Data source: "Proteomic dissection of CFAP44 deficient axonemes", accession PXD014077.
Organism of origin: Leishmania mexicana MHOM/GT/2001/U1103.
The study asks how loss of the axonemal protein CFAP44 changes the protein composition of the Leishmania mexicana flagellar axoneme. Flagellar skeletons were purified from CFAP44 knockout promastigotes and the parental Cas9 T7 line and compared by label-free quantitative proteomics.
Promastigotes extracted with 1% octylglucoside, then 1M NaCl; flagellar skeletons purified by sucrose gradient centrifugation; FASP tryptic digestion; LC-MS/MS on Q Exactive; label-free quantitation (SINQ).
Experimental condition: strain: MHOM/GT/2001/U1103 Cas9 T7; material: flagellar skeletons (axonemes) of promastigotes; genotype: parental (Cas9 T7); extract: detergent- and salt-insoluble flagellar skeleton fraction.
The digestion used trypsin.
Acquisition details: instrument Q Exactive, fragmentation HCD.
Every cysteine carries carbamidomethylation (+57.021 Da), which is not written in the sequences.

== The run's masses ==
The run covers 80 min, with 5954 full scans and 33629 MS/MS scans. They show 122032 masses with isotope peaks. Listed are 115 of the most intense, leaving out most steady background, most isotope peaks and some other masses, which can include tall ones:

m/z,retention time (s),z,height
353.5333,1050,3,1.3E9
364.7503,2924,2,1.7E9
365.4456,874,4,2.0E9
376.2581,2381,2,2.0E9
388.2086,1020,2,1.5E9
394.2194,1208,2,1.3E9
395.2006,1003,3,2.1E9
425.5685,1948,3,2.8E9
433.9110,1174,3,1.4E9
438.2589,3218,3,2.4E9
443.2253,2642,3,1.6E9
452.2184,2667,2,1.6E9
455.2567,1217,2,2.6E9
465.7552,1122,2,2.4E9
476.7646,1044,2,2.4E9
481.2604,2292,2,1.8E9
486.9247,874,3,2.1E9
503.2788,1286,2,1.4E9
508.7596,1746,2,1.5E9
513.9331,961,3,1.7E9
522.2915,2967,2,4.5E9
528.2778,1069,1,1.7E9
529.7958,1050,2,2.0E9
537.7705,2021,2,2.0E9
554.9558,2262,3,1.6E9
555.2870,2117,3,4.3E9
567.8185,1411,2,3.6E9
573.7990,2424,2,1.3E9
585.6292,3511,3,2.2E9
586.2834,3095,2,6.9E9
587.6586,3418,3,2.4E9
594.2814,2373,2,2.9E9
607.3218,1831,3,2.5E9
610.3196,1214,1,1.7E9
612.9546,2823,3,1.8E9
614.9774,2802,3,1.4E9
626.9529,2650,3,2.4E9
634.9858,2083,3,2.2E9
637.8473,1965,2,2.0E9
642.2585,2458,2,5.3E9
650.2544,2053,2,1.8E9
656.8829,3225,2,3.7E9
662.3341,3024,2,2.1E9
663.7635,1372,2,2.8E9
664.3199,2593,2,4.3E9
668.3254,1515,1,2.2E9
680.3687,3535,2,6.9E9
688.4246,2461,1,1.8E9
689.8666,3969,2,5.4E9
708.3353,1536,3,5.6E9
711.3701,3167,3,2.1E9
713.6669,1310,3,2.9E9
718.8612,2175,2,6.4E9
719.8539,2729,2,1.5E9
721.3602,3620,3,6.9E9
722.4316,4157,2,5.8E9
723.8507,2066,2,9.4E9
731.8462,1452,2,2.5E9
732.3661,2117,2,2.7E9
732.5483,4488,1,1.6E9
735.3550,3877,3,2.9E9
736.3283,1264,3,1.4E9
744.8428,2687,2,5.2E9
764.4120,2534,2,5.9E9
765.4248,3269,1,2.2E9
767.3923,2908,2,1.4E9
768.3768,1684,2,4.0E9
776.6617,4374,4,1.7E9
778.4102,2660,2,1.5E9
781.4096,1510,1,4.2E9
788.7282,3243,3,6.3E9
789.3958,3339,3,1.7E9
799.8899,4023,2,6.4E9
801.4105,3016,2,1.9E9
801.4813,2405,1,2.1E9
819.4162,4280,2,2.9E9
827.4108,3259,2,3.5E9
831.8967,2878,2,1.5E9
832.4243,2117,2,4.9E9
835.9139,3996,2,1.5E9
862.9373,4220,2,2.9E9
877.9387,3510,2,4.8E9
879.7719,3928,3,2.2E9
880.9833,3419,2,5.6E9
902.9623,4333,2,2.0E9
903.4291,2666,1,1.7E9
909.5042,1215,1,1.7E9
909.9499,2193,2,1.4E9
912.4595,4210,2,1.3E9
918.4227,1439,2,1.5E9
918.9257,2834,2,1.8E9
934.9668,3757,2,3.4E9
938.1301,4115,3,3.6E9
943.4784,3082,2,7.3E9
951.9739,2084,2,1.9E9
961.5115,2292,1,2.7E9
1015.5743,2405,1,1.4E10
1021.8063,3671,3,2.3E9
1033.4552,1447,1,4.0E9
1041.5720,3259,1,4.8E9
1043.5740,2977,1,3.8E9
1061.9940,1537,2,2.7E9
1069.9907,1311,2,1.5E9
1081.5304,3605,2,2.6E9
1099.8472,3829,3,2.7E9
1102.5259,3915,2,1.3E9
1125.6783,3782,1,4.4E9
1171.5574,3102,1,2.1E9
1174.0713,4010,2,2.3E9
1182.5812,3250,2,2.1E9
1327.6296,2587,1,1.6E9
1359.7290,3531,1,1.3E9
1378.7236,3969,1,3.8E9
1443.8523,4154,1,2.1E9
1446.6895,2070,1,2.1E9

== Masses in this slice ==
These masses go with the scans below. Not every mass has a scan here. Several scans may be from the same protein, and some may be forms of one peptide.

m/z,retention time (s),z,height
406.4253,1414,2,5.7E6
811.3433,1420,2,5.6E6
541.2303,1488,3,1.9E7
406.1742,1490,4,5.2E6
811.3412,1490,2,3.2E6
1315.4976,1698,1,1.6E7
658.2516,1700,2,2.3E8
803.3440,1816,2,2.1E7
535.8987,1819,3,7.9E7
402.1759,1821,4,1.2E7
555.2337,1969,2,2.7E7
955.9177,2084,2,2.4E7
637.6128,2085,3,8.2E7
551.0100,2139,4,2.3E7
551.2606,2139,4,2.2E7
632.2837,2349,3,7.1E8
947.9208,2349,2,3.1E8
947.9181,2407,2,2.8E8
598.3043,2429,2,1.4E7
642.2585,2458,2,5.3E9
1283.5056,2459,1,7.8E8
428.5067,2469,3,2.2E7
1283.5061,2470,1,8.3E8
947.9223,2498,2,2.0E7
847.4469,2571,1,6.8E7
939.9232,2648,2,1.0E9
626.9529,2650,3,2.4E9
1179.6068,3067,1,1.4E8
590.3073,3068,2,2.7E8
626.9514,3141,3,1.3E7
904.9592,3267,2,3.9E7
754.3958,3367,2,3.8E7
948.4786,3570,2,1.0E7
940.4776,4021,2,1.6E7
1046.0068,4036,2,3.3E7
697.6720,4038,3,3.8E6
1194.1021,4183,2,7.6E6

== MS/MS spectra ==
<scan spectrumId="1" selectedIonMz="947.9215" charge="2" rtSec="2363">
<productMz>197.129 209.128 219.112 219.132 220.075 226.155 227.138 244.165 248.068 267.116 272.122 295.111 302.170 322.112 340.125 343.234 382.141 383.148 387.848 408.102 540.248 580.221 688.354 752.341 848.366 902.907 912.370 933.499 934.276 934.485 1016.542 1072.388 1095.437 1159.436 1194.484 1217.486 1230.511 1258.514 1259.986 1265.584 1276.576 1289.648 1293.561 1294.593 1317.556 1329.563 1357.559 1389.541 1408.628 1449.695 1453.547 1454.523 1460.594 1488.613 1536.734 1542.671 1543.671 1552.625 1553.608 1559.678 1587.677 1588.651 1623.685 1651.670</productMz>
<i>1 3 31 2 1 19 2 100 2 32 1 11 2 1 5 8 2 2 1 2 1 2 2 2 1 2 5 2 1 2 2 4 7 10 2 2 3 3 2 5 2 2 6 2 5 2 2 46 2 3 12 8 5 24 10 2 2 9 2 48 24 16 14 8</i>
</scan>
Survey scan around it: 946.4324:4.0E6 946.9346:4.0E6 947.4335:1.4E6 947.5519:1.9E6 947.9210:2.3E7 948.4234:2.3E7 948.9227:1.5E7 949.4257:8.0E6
Putative IDs:
- YMSCCLM(ox)YRGDVVPK, high, 90%
Protein: Tubulin alpha chain (LMXM_13_0280, E9AP62)
Peak identities:
- 226.155: y2-H2O
- 227.138: y2-NH3
- 244.165: y2
- 267.116: a2
- 272.122: internal-GDV
- 295.111: b2
- 343.234: y3
- 382.141: b3
- 408.102: internal-SCC
- 933.499: y8
- 1217.486: b9-CH4SO
- 1389.541: b11-CH4SO
- 1449.695: y12-CH4SO
- 1453.547: b11
- 1488.613: b12-CH4SO
- 1536.734: y13-CH4SO
- 1552.625: b12
- 1587.677: b13-CH4SO
- 1623.685: a13
- 1651.670: b13

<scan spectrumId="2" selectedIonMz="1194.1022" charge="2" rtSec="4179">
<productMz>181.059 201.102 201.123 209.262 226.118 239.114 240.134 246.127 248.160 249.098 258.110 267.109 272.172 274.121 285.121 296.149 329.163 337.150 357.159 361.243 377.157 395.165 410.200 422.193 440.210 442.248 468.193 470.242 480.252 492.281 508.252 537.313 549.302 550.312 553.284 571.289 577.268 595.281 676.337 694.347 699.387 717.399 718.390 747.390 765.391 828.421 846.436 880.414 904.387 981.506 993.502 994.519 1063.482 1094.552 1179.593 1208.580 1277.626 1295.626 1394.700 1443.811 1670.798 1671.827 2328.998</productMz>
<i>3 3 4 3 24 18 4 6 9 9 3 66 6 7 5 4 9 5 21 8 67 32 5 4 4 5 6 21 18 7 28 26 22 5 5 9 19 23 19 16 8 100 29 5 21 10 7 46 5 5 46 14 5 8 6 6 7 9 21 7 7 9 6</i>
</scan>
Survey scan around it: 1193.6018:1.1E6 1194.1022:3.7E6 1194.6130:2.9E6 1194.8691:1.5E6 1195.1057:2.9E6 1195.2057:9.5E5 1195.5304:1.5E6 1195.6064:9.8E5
Putative IDs:
- HEQLSVADITNSVFEPAGMLTK, very high, 99%
Protein: Tubulin alpha chain (LMXM_13_0280, E9AP62)
Peak identities:
- 201.123: internal-LS
- 226.118: internal-PAG
- 239.114: a2
- 248.160: y2
- 249.098: b2-H2O
- 258.110: internal-EQ
- 267.109: b2
- 357.159: internal-PAGM
- 361.243: y3
- 377.157: b3-H2O
- 395.165: b3
- 470.242: internal-PAGML
- 480.252: a4
- 492.281: y4
- 508.252: b4
- 549.302: y5
- 571.289: internal-PAGMLT
- 577.268: b5-H2O
- 595.281: b5
- 676.337: b6-H2O
- 694.347: b6
- 699.387: y7-H2O
- 717.399: y7
- 747.390: b7-H2O
- 765.391: b7
- 828.421: y8-H2O
- 846.436: y8
- 880.414: b8
- 993.502: b9
- 1094.552: b10
- 1179.593: y11
- 1208.580: b11
- 1277.626: b12-H2O
- 1295.626: b12
- 1394.700: b13
- 1670.798: b15

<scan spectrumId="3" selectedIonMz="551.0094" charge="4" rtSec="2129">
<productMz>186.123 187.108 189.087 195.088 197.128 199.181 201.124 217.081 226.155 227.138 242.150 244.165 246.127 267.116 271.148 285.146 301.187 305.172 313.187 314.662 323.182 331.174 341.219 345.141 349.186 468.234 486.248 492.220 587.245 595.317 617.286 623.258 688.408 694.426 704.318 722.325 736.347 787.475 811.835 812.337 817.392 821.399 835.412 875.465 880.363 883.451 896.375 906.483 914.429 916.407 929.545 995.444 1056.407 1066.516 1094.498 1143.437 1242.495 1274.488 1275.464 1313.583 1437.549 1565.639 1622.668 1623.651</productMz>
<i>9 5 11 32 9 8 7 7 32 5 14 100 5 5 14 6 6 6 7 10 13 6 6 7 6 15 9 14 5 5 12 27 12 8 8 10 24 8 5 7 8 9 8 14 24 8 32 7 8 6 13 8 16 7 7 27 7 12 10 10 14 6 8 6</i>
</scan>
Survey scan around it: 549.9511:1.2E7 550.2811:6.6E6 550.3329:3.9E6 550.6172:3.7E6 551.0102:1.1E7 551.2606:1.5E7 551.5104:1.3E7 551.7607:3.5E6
Putative IDs:
- HGKYMSCCLMYRGDVVPK, high, 90%
Protein: Tubulin alpha chain (LMXM_13_0280, E9AP62)
Peak identities:
- 195.088: b2
- 226.155: y2-H2O
- 227.138: y2-NH3
- 244.165: y2
- 305.172: b3-H2O
- 323.182: b3
- 349.186: internal-GKY
- 468.234: b4-H2O
- 486.248: b4
- 492.220: internal-YRGD
- 587.245: b14+++
- 617.286: b5
- 704.318: b6
- 880.363: b14++

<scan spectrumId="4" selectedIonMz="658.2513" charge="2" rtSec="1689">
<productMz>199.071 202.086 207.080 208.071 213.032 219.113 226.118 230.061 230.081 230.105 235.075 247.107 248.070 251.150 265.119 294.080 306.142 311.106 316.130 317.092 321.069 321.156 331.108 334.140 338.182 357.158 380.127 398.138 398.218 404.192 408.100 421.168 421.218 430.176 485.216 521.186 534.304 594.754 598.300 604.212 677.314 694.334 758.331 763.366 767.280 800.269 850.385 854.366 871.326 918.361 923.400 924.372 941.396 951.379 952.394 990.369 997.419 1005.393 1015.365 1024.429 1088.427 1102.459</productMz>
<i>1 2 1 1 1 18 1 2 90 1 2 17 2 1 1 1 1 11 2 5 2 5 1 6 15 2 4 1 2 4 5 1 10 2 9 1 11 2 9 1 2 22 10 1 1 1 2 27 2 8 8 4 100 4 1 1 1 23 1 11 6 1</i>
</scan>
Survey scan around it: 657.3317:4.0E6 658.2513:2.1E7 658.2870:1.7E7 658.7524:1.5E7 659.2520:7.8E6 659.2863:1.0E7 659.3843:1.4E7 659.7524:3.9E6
Putative IDs:
- YM(ox)SCCLM(ox)YR, very high, 99%
Protein: Tubulin alpha chain (LMXM_13_0280, E9AP62)
Peak identities:
- 247.107: b2-CH4SO
- 311.106: b2
- 321.156: y2-NH3
- 334.140: b3-CH4SO
- 338.182: y2
- 380.127: b3-H2O
- 398.138: b3
- 421.218: y3-CH4SO
- 485.216: y3
- 534.304: y4-CH4SO
- 598.300: y4
- 694.334: y5-CH4SO
- 758.331: y5
- 767.280: b6-CH4SO
- 854.366: y6-CH4SO
- 918.361: y6
- 941.396: y7-CH4SO
- 1005.393: y7
- 1088.427: y8-CH4SO

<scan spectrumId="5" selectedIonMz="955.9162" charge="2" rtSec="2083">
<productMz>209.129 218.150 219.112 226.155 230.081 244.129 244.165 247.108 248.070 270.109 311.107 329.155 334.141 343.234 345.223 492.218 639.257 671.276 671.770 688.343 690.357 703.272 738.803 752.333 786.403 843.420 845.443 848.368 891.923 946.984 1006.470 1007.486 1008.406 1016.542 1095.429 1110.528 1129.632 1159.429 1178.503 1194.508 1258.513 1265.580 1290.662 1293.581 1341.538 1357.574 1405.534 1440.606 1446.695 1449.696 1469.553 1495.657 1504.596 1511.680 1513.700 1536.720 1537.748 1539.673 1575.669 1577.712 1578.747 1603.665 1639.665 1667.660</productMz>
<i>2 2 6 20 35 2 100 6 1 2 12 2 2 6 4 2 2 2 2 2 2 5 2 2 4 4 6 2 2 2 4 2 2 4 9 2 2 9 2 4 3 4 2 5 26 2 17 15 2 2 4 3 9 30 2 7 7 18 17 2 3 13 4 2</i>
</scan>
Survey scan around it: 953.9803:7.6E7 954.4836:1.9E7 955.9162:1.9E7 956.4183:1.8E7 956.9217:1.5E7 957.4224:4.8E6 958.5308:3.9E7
Compared with scan 1, the neutral mass is about 15.99 Da heavier. The peaks in common include that scan's y2 and y3. Moved by the same mass: that scan's b2 to 311.107, b13 to 1667.660.
Putative IDs:
- YM(ox)SCCLM(ox)YRGDVVPK, high, 90%
Protein: Tubulin alpha chain (LMXM_13_0280, E9AP62)
Peak identities:
- 226.155: y2-H2O
- 244.165: y2
- 247.108: b2-CH4SO
- 311.107: b2
- 329.155: internal-RGD
- 334.141: b3-CH4SO
- 343.234: y3
- 492.218: internal-YRGD
- 1129.632: y10-CH4SO
- 1405.534: b11-CH4SO
- 1449.696: y12-CH4SO
- 1504.596: b12-CH4SO
- 1513.700: y12
- 1603.665: b13-CH4SO
- 1639.665: a13
- 1667.660: b13

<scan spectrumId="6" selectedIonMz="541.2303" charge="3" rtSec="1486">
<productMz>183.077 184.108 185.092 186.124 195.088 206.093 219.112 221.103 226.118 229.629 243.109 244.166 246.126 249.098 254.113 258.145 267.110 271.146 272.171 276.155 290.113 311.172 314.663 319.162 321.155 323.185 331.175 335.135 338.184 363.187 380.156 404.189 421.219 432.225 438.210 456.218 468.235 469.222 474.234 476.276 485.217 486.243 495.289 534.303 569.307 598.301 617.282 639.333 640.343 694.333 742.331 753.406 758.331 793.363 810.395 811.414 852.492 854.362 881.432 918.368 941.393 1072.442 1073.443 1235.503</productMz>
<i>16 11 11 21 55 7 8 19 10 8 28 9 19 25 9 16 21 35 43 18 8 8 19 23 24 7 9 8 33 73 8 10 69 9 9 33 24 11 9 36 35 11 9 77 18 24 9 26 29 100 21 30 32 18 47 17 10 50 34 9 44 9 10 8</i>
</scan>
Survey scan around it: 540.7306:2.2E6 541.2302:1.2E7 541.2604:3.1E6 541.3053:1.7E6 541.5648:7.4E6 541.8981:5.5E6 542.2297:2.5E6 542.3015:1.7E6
Compared with scan 4, the neutral mass is about 306.18 Da heavier. The peaks in common include that scan's y2, y3, y4, y5 and y6. Shifted by that mass: scan 4's b2 to 617.282 (b5 here).
Putative IDs:
- HGKYMSCCLM(ox)YR, very high, 99%
Protein: Tubulin alpha chain (LMXM_13_0280, E9AP62)
Peak identities:
- 195.088: b2
- 243.109: y3++
- 321.155: y2-NH3
- 323.185: b3
- 338.184: y2
- 421.219: y3-CH4SO
- 468.235: b4-H2O
- 469.222: b4-NH3
- 485.217: y3
- 486.243: b4
- 534.303: y4-CH4SO
- 598.301: y4
- 617.282: b5
- 694.333: y5-CH4SO
- 758.331: y5
- 854.362: y6-CH4SO
- 918.368: y6
- 941.393: y7-CH4SO
- 1072.442: y8-CH4SO
- 1073.443: y8-CH4SO M+1
- 1235.503: y9-CH4SO
Likely interfering peptide: EAAGNYLSEK (2+, m/z 541.26): y2 276.155, y3 363.187, y5 639.333, y7 810.395, y8 881.432

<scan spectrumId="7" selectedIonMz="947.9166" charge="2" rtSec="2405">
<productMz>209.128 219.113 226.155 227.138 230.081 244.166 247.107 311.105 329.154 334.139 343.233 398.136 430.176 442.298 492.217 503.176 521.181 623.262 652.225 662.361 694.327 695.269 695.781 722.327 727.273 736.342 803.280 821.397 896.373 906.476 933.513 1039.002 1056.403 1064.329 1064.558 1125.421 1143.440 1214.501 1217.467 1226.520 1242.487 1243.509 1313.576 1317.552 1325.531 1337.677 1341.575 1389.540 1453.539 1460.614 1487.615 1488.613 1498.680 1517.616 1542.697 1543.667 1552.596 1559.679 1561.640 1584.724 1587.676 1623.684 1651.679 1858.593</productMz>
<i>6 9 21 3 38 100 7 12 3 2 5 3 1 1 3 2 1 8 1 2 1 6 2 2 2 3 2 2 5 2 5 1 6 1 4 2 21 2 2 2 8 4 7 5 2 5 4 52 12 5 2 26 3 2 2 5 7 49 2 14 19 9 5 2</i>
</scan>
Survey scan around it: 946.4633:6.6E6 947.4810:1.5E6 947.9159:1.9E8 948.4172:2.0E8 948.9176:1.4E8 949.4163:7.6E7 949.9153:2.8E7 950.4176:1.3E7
The same precursor as scan 1. A modification may sit on another residue here, which would move the fragments between the two sites. Shared peaks include that scan's b11, b12, b13, y2, y3 and y8.
Putative IDs:
- YM(ox)SCCLMYRGDVVPK, very high, 99%
Protein: Tubulin alpha chain (LMXM_13_0280, E9AP62)
Peak identities:
- 226.155: y2-H2O
- 227.138: y2-NH3
- 244.166: y2
- 247.107: b2-CH4SO
- 311.105: b2
- 329.154: internal-RGD
- 334.139: b3-CH4SO
- 343.233: y3
- 398.136: b3
- 442.298: y4
- 492.217: internal-YRGD
- 521.181: internal-SCCL
- 727.273: b11++
- 933.513: y8
- 1064.558: y9
- 1337.677: y11
- 1389.540: b11-CH4SO
- 1453.539: b11
- 1488.613: b12-CH4SO
- 1552.596: b12
- 1584.724: y13
- 1587.676: b13-CH4SO
- 1623.684: a13
- 1651.679: b13

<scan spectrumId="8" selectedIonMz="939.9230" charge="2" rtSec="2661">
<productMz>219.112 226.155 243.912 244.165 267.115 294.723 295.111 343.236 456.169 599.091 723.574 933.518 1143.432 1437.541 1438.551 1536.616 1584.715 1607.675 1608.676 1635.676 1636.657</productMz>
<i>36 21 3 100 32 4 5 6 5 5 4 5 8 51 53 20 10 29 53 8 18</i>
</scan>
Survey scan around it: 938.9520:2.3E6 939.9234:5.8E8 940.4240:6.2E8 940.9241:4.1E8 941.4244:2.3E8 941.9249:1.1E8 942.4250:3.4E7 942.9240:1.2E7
Against scan 7, this peptide measures about 15.99 Da lighter. Shared peaks include scan 7's y2, y3, y8 and y13. Shifted by that mass: scan 7's b2 to 295.111, b11 to 1437.541, b12 to 1536.616, b13 to 1635.676.
Putative IDs:
- YMSCCLMYRGDVVPK, high, 90%
Protein: Tubulin alpha chain (LMXM_13_0280, E9AP62)
Peak identities:
- 226.155: y2-H2O
- 244.165: y2
- 267.115: a2
- 295.111: b2
- 343.236: y3
- 933.518: y8
- 1437.541: b11
- 1438.551: b11 M+1
- 1536.616: b12
- 1584.715: y13
- 1607.675: a13
- 1608.676: a13 M+1
- 1635.676: b13

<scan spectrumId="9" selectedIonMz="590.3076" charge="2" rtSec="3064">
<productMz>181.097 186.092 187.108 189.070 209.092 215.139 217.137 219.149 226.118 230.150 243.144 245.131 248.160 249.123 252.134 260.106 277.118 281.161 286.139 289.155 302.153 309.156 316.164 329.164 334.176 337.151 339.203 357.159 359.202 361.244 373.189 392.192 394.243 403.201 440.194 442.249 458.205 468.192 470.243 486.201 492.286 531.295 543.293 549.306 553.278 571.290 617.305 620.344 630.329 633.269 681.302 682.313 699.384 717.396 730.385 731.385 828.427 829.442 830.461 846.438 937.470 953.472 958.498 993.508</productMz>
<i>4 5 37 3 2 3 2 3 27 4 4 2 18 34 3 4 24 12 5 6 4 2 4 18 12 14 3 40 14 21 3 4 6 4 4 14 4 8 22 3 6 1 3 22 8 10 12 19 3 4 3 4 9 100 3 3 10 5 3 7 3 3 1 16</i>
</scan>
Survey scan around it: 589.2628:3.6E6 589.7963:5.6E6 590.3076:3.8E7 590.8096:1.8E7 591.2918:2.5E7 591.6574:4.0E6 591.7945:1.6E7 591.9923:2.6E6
Relative to scan 2, this peptide measures about 1207.59 Da lighter. Recurring here: that scan's y2, y3, y4, y5, y7 and y8. Shifted by that mass: that scan's b13 to 187.108 (b2 here).
Putative IDs:
- SVFEPAGMLTK, very high, 99%
Protein: Tubulin alpha chain (LMXM_13_0280, E9AP62)
Peak identities:
- 187.108: b2
- 189.070: internal-GM
- 215.139: internal-LT
- 217.137: internal-ML-CO
- 226.118: internal-PAG
- 230.150: y2-H2O
- 245.131: internal-ML
- 248.160: y2
- 249.123: internal-FE-CO
- 260.106: internal-AGM
- 277.118: internal-FE
- 302.153: internal-GML
- 316.164: b3-H2O
- 334.176: b3
- 357.159: internal-PAGM
- 359.202: y7++
- 361.244: y3
- 373.189: internal-AGML
- 403.201: internal-GMLT
- 470.243: internal-PAGML
- 492.286: y4
- 531.295: y5-H2O
- 549.306: y5
- 571.290: internal-PAGMLT
- 620.344: y6
- 699.384: y7-H2O
- 717.396: y7
- 828.427: y8-H2O
- 846.438: y8
- 993.508: y9

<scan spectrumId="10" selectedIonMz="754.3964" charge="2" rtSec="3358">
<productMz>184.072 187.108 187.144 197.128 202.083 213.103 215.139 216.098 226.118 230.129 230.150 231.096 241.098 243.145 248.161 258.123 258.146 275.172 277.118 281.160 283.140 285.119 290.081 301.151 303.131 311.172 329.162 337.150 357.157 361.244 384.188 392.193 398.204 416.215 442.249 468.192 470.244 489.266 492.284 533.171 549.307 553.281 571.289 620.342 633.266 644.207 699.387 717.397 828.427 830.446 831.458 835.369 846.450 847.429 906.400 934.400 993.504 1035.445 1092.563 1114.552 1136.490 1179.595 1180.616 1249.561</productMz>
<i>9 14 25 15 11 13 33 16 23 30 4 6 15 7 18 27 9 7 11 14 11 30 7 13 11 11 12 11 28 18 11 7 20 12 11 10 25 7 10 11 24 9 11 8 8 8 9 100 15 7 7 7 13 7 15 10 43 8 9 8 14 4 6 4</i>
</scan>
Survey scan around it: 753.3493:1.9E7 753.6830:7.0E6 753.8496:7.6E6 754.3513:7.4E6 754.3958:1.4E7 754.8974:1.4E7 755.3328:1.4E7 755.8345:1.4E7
Relative to scan 9, this peptide measures about 328.18 Da heavier. The peaks in common include that scan's y2, y3, y4, y5, y6, y7 and y9.
Putative IDs:
- ITNSVFEPAGMLTK, very high, 99%
Protein: Tubulin alpha chain (LMXM_13_0280, E9AP62)
Peak identities:
- 184.072: internal-NS-H2O
- 187.108: internal-SV
- 187.144: a2
- 197.128: b2-H2O
- 202.083: internal-NS
- 215.139: b2
- 216.098: internal-TN
- 226.118: internal-PAG
- 230.150: y2-H2O
- 248.161: y2
- 277.118: internal-FE
- 283.140: internal-NSV-H2O
- 285.119: internal-TNS-H2O
- 301.151: internal-NSV
- 303.131: internal-TNS
- 311.172: b3-H2O
- 357.157: internal-PAGM
- 361.244: y3
- 398.204: b4-H2O
- 416.215: b4
- 470.244: internal-PAGML
- 492.284: y4
- 549.307: y5
- 571.289: internal-PAGMLT
- 620.342: y6
- 699.387: y7-H2O
- 717.397: y7
- 828.427: y8-H2O
- 993.504: y9
- 1092.563: y10
- 1179.595: y11

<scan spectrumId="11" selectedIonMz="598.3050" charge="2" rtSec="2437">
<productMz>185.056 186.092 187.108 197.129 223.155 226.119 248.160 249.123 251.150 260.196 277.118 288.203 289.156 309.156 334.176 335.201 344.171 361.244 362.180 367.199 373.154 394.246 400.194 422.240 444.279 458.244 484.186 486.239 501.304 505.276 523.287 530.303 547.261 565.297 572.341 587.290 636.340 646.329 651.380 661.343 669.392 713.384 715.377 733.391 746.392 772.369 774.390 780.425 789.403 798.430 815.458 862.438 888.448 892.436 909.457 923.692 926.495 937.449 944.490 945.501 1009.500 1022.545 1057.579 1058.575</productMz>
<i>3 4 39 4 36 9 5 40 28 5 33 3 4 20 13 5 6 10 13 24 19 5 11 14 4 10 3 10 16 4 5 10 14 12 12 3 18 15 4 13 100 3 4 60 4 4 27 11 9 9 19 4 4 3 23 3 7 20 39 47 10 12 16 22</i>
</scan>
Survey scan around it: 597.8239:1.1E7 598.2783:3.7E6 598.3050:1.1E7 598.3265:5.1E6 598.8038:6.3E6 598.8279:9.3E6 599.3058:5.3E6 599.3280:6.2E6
Relative to scan 9, this peptide measures about 15.99 Da heavier. Recurring here: scan 9's b2, b3, y2 and y3. Moved by the same mass, divided by the ion's charge: that scan's y5 to 565.297, y6 to 636.340, y7 to 733.391, y7++ to 367.199, y8 to 862.438.
Putative IDs:
- SVFEPAGM(ox)LTK, very high, 99%
Protein: Tubulin alpha chain (LMXM_13_0280, E9AP62)
Peak identities:
- 187.108: b2
- 226.119: internal-PAG
- 248.160: y2
- 334.176: b3
- 335.201: y7-CH4SO++
- 361.244: y3
- 367.199: y7++
- 373.154: internal-PAGM(ox)
- 444.279: y4-CH4SO
- 486.239: internal-PAGM(ox)L
- 501.304: y5-CH4SO
- 565.297: y5
- 572.341: y6-CH4SO
- 636.340: y6
- 669.392: y7-CH4SO
- 715.377: y7-H2O
- 733.391: y7
- 798.430: y8-CH4SO
- 862.438: y8
- 945.501: y9-CH4SO
- 1009.500: y9

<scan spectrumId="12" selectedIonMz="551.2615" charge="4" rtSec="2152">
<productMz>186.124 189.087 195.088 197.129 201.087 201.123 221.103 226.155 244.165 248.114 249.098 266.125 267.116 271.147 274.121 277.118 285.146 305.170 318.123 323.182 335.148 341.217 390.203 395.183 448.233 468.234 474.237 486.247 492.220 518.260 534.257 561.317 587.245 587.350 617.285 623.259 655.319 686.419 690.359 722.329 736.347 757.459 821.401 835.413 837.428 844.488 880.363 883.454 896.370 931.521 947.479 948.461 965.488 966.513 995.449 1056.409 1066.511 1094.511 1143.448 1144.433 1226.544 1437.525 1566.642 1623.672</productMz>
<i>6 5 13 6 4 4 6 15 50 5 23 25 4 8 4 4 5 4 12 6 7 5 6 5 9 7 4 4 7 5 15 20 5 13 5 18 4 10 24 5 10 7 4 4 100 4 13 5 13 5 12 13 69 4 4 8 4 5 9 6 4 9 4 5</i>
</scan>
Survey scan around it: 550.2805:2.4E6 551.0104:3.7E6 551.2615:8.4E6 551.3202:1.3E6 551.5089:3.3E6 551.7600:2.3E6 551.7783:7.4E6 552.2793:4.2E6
Putative IDs:
- HGKYMSCCLMYRGDVVPK isolated at M+1, high, 85%
Protein: Tubulin alpha chain (LMXM_13_0280, E9AP62)
Peak identities:
- 195.088: b2
- 226.155: y2-H2O
- 244.165: y2
- 305.170: b3-H2O
- 323.182: b3
- 468.234: b4-H2O
- 486.247: b4
- 587.245: b14+++
- 617.285: b5
- 880.363: b14++
- 995.449: y16-NH3++

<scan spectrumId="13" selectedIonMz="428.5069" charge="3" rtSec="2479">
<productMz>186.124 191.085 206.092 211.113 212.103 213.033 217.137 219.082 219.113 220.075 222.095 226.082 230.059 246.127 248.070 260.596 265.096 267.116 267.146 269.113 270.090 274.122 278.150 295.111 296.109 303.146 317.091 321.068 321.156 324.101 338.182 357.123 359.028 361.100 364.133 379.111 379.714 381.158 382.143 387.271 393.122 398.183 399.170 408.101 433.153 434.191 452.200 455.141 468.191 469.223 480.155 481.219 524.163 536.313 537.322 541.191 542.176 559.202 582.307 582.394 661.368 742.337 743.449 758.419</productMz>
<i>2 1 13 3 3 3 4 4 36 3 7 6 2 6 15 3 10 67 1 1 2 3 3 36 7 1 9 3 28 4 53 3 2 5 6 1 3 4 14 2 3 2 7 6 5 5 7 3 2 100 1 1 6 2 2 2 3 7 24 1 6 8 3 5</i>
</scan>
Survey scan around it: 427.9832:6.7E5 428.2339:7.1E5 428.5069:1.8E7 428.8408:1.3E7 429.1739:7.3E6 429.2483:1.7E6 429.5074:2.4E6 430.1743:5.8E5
Putative IDs:
- YMSCCLMYR, very high, 99%
Protein: Tubulin alpha chain (LMXM_13_0280, E9AP62)
Peak identities:
- 191.085: internal-MS-CO
- 219.082: internal-MS
- 220.075: internal-SC-CO
- 230.059: internal-SC-H2O
- 246.127: internal-CL-CO
- 248.070: internal-SC
- 267.116: a2
- 274.122: internal-CL
- 295.111: b2
- 321.068: internal-CC
- 321.156: y2-NH3
- 338.182: y2
- 361.100: internal-MSC-H2O
- 364.133: b3-H2O
- 379.111: internal-MSC
- 382.143: b3
- 408.101: internal-SCC
- 452.200: y3-NH3
- 469.223: y3
- 524.163: b4-H2O
- 542.176: b4
- 582.307: y4
- 742.337: y5

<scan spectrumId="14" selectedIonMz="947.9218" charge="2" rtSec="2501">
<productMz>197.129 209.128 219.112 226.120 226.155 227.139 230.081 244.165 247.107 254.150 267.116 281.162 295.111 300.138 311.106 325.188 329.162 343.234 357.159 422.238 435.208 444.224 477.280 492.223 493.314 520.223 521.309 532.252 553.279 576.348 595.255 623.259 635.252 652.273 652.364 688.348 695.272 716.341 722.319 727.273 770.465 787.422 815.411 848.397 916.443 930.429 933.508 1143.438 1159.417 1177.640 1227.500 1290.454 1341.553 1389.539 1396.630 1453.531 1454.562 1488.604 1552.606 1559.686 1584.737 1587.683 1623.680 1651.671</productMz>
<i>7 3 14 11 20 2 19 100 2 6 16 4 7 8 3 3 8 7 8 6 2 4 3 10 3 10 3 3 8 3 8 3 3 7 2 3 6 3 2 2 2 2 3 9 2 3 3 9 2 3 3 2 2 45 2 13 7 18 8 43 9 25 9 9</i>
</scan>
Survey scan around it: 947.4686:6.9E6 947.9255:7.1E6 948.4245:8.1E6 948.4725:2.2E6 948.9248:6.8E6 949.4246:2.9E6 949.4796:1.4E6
The same precursor as scan 1, but 2 min later. A modification may sit on another residue here, which would move the fragments between the two sites. The peaks in common include scan 1's b11, b12, b13, y2, y3 and y8.
Putative IDs:
- YM(ox)SCCLMYRGDVVPK, very high, 98%
Protein: Tubulin alpha chain (LMXM_13_0280, E9AP62)
Peak identities:
- 226.155: y2-H2O
- 227.139: y2-NH3
- 244.165: y2
- 247.107: b2-CH4SO
- 311.106: b2
- 343.234: y3
- 492.223: internal-YRGD
- 727.273: b11++
- 933.508: y8
- 1177.640: y10
- 1389.539: b11-CH4SO
- 1453.531: b11
- 1488.604: b12-CH4SO
- 1552.606: b12
- 1584.737: y13
- 1587.683: b13-CH4SO
- 1623.680: a13
- 1651.671: b13

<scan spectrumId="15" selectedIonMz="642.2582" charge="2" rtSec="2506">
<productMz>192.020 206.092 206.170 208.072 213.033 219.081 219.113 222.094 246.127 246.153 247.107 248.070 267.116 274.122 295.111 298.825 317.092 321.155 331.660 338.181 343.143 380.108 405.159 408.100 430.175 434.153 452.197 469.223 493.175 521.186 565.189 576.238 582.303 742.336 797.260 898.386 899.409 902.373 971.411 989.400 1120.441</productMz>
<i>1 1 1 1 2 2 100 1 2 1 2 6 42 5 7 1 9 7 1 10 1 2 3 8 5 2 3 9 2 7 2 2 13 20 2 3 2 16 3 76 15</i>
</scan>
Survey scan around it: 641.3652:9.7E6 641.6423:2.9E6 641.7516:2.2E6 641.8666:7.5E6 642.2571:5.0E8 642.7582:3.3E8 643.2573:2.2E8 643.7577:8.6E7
The same neutral mass as scan 13, at another charge and at about the same time. Recurring here: scan 13's b2, y2, y3, y4 and y5.
Putative IDs:
- YMSCCLMYR, very high, 99%
Protein: Tubulin alpha chain (LMXM_13_0280, E9AP62)
Peak identities:
- 219.081: internal-MS
- 246.127: internal-CL-CO
- 248.070: internal-SC
- 267.116: a2
- 274.122: internal-CL
- 295.111: b2
- 321.155: y2-NH3
- 338.181: y2
- 405.159: internal-CLM
- 408.100: internal-SCC
- 434.153: internal-CCL
- 452.197: y3-NH3
- 469.223: y3
- 521.186: internal-SCCL
- 565.189: internal-CCLM
- 582.303: y4
- 742.336: y5
- 902.373: y6
- 989.400: y7
- 1120.441: y8

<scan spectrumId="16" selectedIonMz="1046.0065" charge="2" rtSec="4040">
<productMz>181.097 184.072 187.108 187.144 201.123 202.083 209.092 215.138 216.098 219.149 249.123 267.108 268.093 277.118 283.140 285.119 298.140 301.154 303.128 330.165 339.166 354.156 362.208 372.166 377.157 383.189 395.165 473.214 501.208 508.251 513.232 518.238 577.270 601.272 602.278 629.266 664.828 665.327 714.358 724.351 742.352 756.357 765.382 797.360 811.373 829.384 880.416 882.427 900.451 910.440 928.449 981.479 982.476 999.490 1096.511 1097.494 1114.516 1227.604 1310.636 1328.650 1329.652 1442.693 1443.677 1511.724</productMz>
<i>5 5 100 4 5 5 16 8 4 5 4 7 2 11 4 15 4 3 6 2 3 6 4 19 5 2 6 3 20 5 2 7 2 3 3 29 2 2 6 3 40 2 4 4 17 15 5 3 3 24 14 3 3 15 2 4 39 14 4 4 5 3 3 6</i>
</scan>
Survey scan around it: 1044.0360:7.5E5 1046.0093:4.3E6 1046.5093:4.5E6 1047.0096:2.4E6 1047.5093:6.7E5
Putative IDs:
- AYHEQLSVADITNSVFEPA, very high, 99%
Protein: Tubulin alpha chain (LMXM_13_0280, E9AP62)
Peak identities:
- 184.072: internal-NS-H2O
- 187.108: y2
- 187.144: internal-IT-CO
- 201.123: internal-LS
- 202.083: internal-NS
- 215.138: internal-IT
- 216.098: internal-TN
- 249.123: internal-FE-CO
- 267.108: internal-HE
- 277.118: internal-FE
- 285.119: internal-TNS-H2O
- 298.140: y3-H2O
- 303.128: internal-TNS
- 330.165: internal-DIT
- 354.156: b3-H2O
- 372.166: b3
- 377.157: internal-HEQ-H2O
- 395.165: internal-HEQ
- 473.214: a4
- 501.208: b4
- 508.251: internal-HEQL
- 601.272: a5
- 629.266: b5
- 664.828: b12++
- 665.327: b12++ M+1
- 714.358: a6
- 742.352: b6
- 756.357: b14-H2O++
- 811.373: b7-H2O
- 829.384: b7
- 910.440: b8-H2O
- 928.449: b8
- 981.479: b9-H2O
- 982.476: b9-H2O M+1
- 999.490: b9
- 1096.511: b10-H2O
- 1097.494: b10-NH3
- 1114.516: b10
- 1227.604: b11
- 1310.636: b12-H2O
- 1328.650: b12
- 1329.652: b12 M+1
- 1442.693: b13
- 1511.724: b14-H2O

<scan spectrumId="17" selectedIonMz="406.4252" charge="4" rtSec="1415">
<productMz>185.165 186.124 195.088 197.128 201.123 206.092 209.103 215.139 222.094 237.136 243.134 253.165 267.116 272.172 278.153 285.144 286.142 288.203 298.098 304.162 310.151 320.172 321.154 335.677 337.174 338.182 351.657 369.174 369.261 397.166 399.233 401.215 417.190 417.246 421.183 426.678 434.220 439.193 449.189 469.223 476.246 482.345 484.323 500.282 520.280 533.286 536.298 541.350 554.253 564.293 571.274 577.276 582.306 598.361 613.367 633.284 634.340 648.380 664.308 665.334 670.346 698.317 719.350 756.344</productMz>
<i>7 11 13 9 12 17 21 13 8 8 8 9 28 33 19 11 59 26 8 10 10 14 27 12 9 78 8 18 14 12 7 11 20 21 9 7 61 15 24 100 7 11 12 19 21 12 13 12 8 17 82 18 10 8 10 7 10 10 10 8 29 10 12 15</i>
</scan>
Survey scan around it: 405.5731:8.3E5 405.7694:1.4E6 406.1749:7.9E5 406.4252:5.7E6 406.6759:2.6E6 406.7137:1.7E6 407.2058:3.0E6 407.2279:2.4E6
Putative IDs:
- HGKYM(ox)SCCLMYR isolated at M+1, moderate, 80%
Protein: Tubulin alpha chain (LMXM_13_0280, E9AP62), if the peptide is right
Peak identities:
- 195.088: b2
- 320.172: y2-H2O
- 321.154: y2-NH3
- 338.182: y2
- 351.657: b6-H2O++
- 469.223: y3
- 564.293: y4-H2O
- 582.306: y4
- 633.284: b5

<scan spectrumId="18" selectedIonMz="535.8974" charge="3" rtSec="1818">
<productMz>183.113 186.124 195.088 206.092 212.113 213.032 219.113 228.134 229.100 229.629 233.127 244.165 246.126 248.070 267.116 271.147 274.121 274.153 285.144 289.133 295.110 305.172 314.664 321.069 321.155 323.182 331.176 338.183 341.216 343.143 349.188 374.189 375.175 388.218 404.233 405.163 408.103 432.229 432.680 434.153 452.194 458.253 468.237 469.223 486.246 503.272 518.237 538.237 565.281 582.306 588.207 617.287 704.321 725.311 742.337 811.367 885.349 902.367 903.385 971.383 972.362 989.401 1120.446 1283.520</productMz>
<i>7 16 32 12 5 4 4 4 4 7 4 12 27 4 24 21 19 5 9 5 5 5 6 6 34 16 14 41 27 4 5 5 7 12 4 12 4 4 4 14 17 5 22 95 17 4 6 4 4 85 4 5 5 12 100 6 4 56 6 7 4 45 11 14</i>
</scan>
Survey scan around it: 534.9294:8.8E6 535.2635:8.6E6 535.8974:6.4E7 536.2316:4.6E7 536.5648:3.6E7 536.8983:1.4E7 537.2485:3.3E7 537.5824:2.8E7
Against scan 6, the neutral mass is about 16.00 Da lighter. Recurring here: that scan's b2, b3, b4, b5 and y2. Moved by the same mass: that scan's y3 to 469.223, y4 to 582.306, y5 to 742.337, y6 to 902.367.
Putative IDs:
- HGKYMSCCLMYR, very high, 99%
Protein: Tubulin alpha chain (LMXM_13_0280, E9AP62)
Peak identities:
- 186.124: internal-GK
- 195.088: b2
- 246.126: internal-CL-CO
- 248.070: internal-SC
- 267.116: internal-YM-CO
- 274.121: internal-CL
- 295.110: internal-YM
- 305.172: b3-H2O
- 321.069: internal-CC
- 321.155: y2-NH3
- 323.182: b3
- 338.183: y2
- 349.188: internal-GKY
- 405.163: internal-CLM
- 408.103: internal-SCC
- 432.680: b7++
- 434.153: internal-CCL
- 452.194: y3-NH3
- 458.253: a4
- 468.237: b4-H2O
- 469.223: y3
- 486.246: b4
- 565.281: y4-NH3
- 582.306: y4
- 617.287: b5
- 704.321: b6
- 725.311: y5-NH3
- 742.337: y5
- 885.349: y6-NH3
- 902.367: y6
- 971.383: y7-H2O
- 989.401: y7
- 1120.446: y8
- 1283.520: y9

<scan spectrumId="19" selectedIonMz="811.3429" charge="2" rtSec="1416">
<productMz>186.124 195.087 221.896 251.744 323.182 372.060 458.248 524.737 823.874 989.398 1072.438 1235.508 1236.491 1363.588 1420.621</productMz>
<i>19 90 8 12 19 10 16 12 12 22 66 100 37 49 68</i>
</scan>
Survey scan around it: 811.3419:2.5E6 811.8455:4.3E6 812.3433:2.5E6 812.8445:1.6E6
Compared with scan 18, the neutral mass is about 16.00 Da heavier. Shared peaks include scan 18's b2, b3 and y7.
Putative IDs:
- HGKYM(ox)SCCLMYR, high, 90%
Protein: Tubulin alpha chain (LMXM_13_0280, E9AP62)
Peak identities:
- 195.087: b2
- 323.182: b3
- 989.398: y7
- 1072.438: y8-CH4SO
- 1235.508: y9-CH4SO
- 1363.588: y10-CH4SO
- 1420.621: y11-CH4SO

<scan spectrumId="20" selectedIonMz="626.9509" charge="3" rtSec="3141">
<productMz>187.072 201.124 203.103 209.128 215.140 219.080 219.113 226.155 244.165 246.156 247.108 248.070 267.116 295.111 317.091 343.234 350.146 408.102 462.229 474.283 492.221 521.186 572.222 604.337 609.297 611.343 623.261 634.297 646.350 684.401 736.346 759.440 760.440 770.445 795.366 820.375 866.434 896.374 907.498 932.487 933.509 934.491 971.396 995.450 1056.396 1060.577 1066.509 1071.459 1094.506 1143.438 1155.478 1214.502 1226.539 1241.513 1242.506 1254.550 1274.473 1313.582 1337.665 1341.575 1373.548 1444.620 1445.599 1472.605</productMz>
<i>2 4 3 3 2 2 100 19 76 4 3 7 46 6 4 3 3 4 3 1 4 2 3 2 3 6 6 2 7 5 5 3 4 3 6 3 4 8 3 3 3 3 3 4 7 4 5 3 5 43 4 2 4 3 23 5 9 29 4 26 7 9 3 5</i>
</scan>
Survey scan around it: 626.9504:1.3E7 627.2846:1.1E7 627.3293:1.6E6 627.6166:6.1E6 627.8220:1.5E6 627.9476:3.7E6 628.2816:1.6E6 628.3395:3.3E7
The same neutral mass as scan 8, in a different charge state, but 8 min later. Shared peaks include scan 8's b2, y2, y3 and y8.
Putative IDs:
- YMSCCLMYRGDVVPK, high, 90%
Protein: Tubulin alpha chain (LMXM_13_0280, E9AP62)
Peak identities:
- 226.155: y2-H2O
- 244.165: y2
- 267.116: a2
- 295.111: b2
- 343.234: y3
- 408.102: internal-SCC
- 492.221: internal-YRGD
- 521.186: internal-SCCL
- 770.445: y7
- 933.509: y8
- 1337.665: y11

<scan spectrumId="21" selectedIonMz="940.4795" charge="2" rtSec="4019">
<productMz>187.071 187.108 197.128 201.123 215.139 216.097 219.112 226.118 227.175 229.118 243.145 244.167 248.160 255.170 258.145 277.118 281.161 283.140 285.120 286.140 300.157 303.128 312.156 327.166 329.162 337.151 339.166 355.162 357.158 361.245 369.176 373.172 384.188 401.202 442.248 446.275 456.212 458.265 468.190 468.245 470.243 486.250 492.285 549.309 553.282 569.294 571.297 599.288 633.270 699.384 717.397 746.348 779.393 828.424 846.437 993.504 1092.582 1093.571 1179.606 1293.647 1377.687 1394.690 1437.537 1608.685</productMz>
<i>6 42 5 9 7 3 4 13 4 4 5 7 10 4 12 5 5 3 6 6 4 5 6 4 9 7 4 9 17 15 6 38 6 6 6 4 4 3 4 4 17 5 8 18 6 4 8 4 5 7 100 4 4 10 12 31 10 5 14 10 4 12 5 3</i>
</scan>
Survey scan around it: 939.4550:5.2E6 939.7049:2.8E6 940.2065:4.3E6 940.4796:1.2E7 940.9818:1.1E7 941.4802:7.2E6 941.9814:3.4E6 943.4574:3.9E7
Against scan 10, this peptide measures about 372.17 Da heavier. Shared peaks include scan 10's y2, y3, y4, y5, y7, y9, y10 and y11.
Putative IDs:
- SVADITNSVFEPAGMLTK, very high, 99%
Protein: Tubulin alpha chain (LMXM_13_0280, E9AP62)
Peak identities:
- 187.071: internal-AD
- 187.108: b2
- 197.128: internal-IT-H2O
- 201.123: internal-DI-CO
- 215.139: internal-IT
- 216.097: internal-TN
- 226.118: internal-PAG
- 229.118: internal-DI
- 248.160: y2
- 258.145: b3
- 277.118: internal-FE
- 285.120: internal-TNS-H2O
- 286.140: internal-VAD
- 300.157: internal-ADI
- 303.128: internal-TNS
- 355.162: b4-H2O
- 357.158: internal-PAGM
- 361.245: y3
- 373.172: b4
- 401.202: internal-ADIT
- 468.245: b5-H2O
- 470.243: internal-PAGML
- 486.250: b5
- 492.285: y4
- 549.309: y5
- 569.294: b6-H2O
- 699.384: y7-H2O
- 717.397: y7
- 828.424: y8-H2O
- 846.437: y8
- 993.504: y9
- 1092.582: y10
- 1179.606: y11
- 1293.647: y12
- 1394.690: y13

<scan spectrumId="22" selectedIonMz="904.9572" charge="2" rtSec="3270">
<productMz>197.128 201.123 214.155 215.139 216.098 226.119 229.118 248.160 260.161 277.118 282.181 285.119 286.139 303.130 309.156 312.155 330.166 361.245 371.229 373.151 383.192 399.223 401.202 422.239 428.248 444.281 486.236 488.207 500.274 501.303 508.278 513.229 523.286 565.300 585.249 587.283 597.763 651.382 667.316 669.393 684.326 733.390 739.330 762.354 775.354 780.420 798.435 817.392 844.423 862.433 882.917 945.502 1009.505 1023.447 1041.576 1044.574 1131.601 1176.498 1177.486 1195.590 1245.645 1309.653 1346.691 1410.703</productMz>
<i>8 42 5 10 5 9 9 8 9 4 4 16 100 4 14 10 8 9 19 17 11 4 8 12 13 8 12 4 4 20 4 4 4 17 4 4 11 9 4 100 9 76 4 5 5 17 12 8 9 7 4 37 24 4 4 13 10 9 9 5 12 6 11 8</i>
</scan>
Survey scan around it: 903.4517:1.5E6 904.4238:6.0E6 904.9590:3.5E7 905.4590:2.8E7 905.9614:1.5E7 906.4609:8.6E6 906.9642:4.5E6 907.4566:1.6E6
Relative to scan 11, the neutral mass is about 613.30 Da heavier. The peaks in common include scan 11's y2, y3, y5, y7, y8 and y9.
Putative IDs:
- VADITNSVFEPAGM(ox)LTK, very high, 99%
Protein: Tubulin alpha chain (LMXM_13_0280, E9AP62)
Peak identities:
- 226.119: internal-PAG
- 248.160: y2
- 285.119: internal-TNS-H2O
- 286.139: b3
- 303.130: internal-TNS
- 312.155: internal-DIT-H2O
- 330.166: internal-DIT
- 361.245: y3
- 371.229: a4
- 373.151: internal-PAGM(ox)
- 399.223: b4
- 401.202: internal-ADIT
- 444.281: y4-CH4SO
- 486.236: internal-PAGM(ox)L
- 500.274: b5
- 501.303: y5-CH4SO
- 508.278: y4
- 565.300: y5
- 587.283: internal-PAGM(ox)LT
- 669.393: y7-CH4SO
- 684.326: b7-NH3
- 733.390: y7
- 798.435: y8-CH4SO
- 844.423: y8-H2O
- 862.433: y8
- 945.502: y9-CH4SO
- 1009.505: y9
- 1044.574: y10-CH4SO
- 1131.601: y11-CH4SO
- 1195.590: y11
- 1245.645: y12-CH4SO
- 1309.653: y12
- 1346.691: y13-CH4SO
- 1410.703: y13

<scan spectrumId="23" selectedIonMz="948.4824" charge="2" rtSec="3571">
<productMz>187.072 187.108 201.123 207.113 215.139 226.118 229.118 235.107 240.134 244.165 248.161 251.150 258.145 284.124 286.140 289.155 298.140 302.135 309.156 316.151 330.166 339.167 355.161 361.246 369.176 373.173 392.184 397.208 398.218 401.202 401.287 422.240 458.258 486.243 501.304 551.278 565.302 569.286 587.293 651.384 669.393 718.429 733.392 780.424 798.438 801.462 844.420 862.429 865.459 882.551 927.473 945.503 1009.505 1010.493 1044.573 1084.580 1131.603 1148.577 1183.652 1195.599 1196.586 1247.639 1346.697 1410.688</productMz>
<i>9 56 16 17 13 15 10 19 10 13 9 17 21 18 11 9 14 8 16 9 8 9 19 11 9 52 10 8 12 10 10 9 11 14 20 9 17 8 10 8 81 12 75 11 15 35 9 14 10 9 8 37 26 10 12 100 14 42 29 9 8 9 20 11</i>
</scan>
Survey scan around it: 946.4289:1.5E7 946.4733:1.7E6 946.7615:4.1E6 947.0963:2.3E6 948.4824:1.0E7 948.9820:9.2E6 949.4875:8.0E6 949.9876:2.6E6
Relative to scan 21, this peptide measures about 16.01 Da heavier. The peaks in common include that scan's b2, b3, b4, y2 and y3. Moved by the same mass: that scan's y5 to 565.302, y7 to 733.392, y8 to 862.429, y9 to 1009.505, y11 to 1195.599.
Putative IDs:
- SVADITNSVFEPAGM(ox)LTK, high, 90%
Protein: Tubulin alpha chain (LMXM_13_0280, E9AP62)
Peak identities:
- 187.108: b2
- 226.118: internal-PAG
- 240.134: b3-H2O
- 248.161: y2
- 258.145: b3
- 286.140: internal-VAD
- 298.140: internal-EPA
- 330.166: internal-DIT
- 355.161: b4-H2O
- 361.246: y3
- 373.173: b4
- 401.202: internal-ADIT
- 501.304: y5-CH4SO
- 565.302: y5
- 569.286: b6-H2O
- 587.293: b6
- 669.393: y7-CH4SO
- 733.392: y7
- 798.438: y8-CH4SO
- 844.420: y8-H2O
- 862.429: y8
- 945.503: y9-CH4SO
- 1009.505: y9
- 1044.573: y10-CH4SO
- 1131.603: y11-CH4SO
- 1195.599: y11
- 1346.697: y13-CH4SO
- 1410.688: y13

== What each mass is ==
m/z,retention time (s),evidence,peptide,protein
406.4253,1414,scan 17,HGKYM(ox)SCCLMYR isolated at M+1 (uncertain),"Tubulin alpha chain (E9AP62), if the peptide is right"
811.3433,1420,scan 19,HGKYM(ox)SCCLMYR,Tubulin alpha chain (E9AP62)
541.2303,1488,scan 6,HGKYMSCCLM(ox)YR,Tubulin alpha chain (E9AP62)
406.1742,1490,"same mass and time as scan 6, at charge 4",HGKYMSCCLM(ox)YR,Tubulin alpha chain (E9AP62)
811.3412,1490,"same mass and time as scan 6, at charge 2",HGKYMSCCLM(ox)YR,Tubulin alpha chain (E9AP62)
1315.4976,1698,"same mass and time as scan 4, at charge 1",YM(ox)SCCLM(ox)YR,Tubulin alpha chain (E9AP62)
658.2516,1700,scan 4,YM(ox)SCCLM(ox)YR,Tubulin alpha chain (E9AP62)
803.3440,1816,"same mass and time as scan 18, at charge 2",HGKYMSCCLMYR,Tubulin alpha chain (E9AP62)
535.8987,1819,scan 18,HGKYMSCCLMYR,Tubulin alpha chain (E9AP62)
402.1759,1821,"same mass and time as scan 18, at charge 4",HGKYMSCCLMYR,Tubulin alpha chain (E9AP62)
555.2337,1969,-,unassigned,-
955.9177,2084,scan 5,YM(ox)SCCLM(ox)YRGDVVPK,Tubulin alpha chain (E9AP62)
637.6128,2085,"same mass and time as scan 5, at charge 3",YM(ox)SCCLM(ox)YRGDVVPK,Tubulin alpha chain (E9AP62)
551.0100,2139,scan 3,HGKYMSCCLMYRGDVVPK,Tubulin alpha chain (E9AP62)
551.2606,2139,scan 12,HGKYMSCCLMYRGDVVPK isolated at M+1,Tubulin alpha chain (E9AP62)
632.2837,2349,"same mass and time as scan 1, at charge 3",YMSCCLM(ox)YRGDVVPK,Tubulin alpha chain (E9AP62)
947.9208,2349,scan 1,YMSCCLM(ox)YRGDVVPK,Tubulin alpha chain (E9AP62)
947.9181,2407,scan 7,YM(ox)SCCLMYRGDVVPK,Tubulin alpha chain (E9AP62)
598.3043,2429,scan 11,SVFEPAGM(ox)LTK,Tubulin alpha chain (E9AP62)
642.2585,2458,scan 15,YMSCCLMYR,Tubulin alpha chain (E9AP62)
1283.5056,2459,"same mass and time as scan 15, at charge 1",YMSCCLMYR,Tubulin alpha chain (E9AP62)
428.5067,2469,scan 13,YMSCCLMYR,Tubulin alpha chain (E9AP62)
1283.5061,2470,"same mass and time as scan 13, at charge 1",YMSCCLMYR,Tubulin alpha chain (E9AP62)
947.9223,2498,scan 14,YM(ox)SCCLMYRGDVVPK,Tubulin alpha chain (E9AP62)
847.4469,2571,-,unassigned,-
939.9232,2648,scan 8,YMSCCLMYRGDVVPK,Tubulin alpha chain (E9AP62)
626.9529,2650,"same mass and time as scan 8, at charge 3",YMSCCLMYRGDVVPK,Tubulin alpha chain (E9AP62)
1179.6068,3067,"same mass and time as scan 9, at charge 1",SVFEPAGMLTK,Tubulin alpha chain (E9AP62)
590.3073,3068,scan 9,SVFEPAGMLTK,Tubulin alpha chain (E9AP62)
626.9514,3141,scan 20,YMSCCLMYRGDVVPK,Tubulin alpha chain (E9AP62)
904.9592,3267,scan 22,VADITNSVFEPAGM(ox)LTK,Tubulin alpha chain (E9AP62)
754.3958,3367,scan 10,ITNSVFEPAGMLTK,Tubulin alpha chain (E9AP62)
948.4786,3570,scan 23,SVADITNSVFEPAGM(ox)LTK,Tubulin alpha chain (E9AP62)
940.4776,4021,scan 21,SVADITNSVFEPAGMLTK,Tubulin alpha chain (E9AP62)
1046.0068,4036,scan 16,AYHEQLSVADITNSVFEPA,Tubulin alpha chain (E9AP62)
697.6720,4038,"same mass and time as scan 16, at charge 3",AYHEQLSVADITNSVFEPA,Tubulin alpha chain (E9AP62)
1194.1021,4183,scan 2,HEQLSVADITNSVFEPAGMLTK,Tubulin alpha chain (E9AP62)

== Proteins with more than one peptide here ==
- Scans 1, 2, 3, 4, 5, 6, 7, 8, 9, 10, 11, 12, 13, 14, 15, 16, 18, 19, 20, 21, 22 and 23: 10 peptides of Tubulin alpha chain (LMXM_13_0280, E9AP62). These scans cover residues 378-401 and 406-423 of its 548 residues. Scan 17 may belong here too.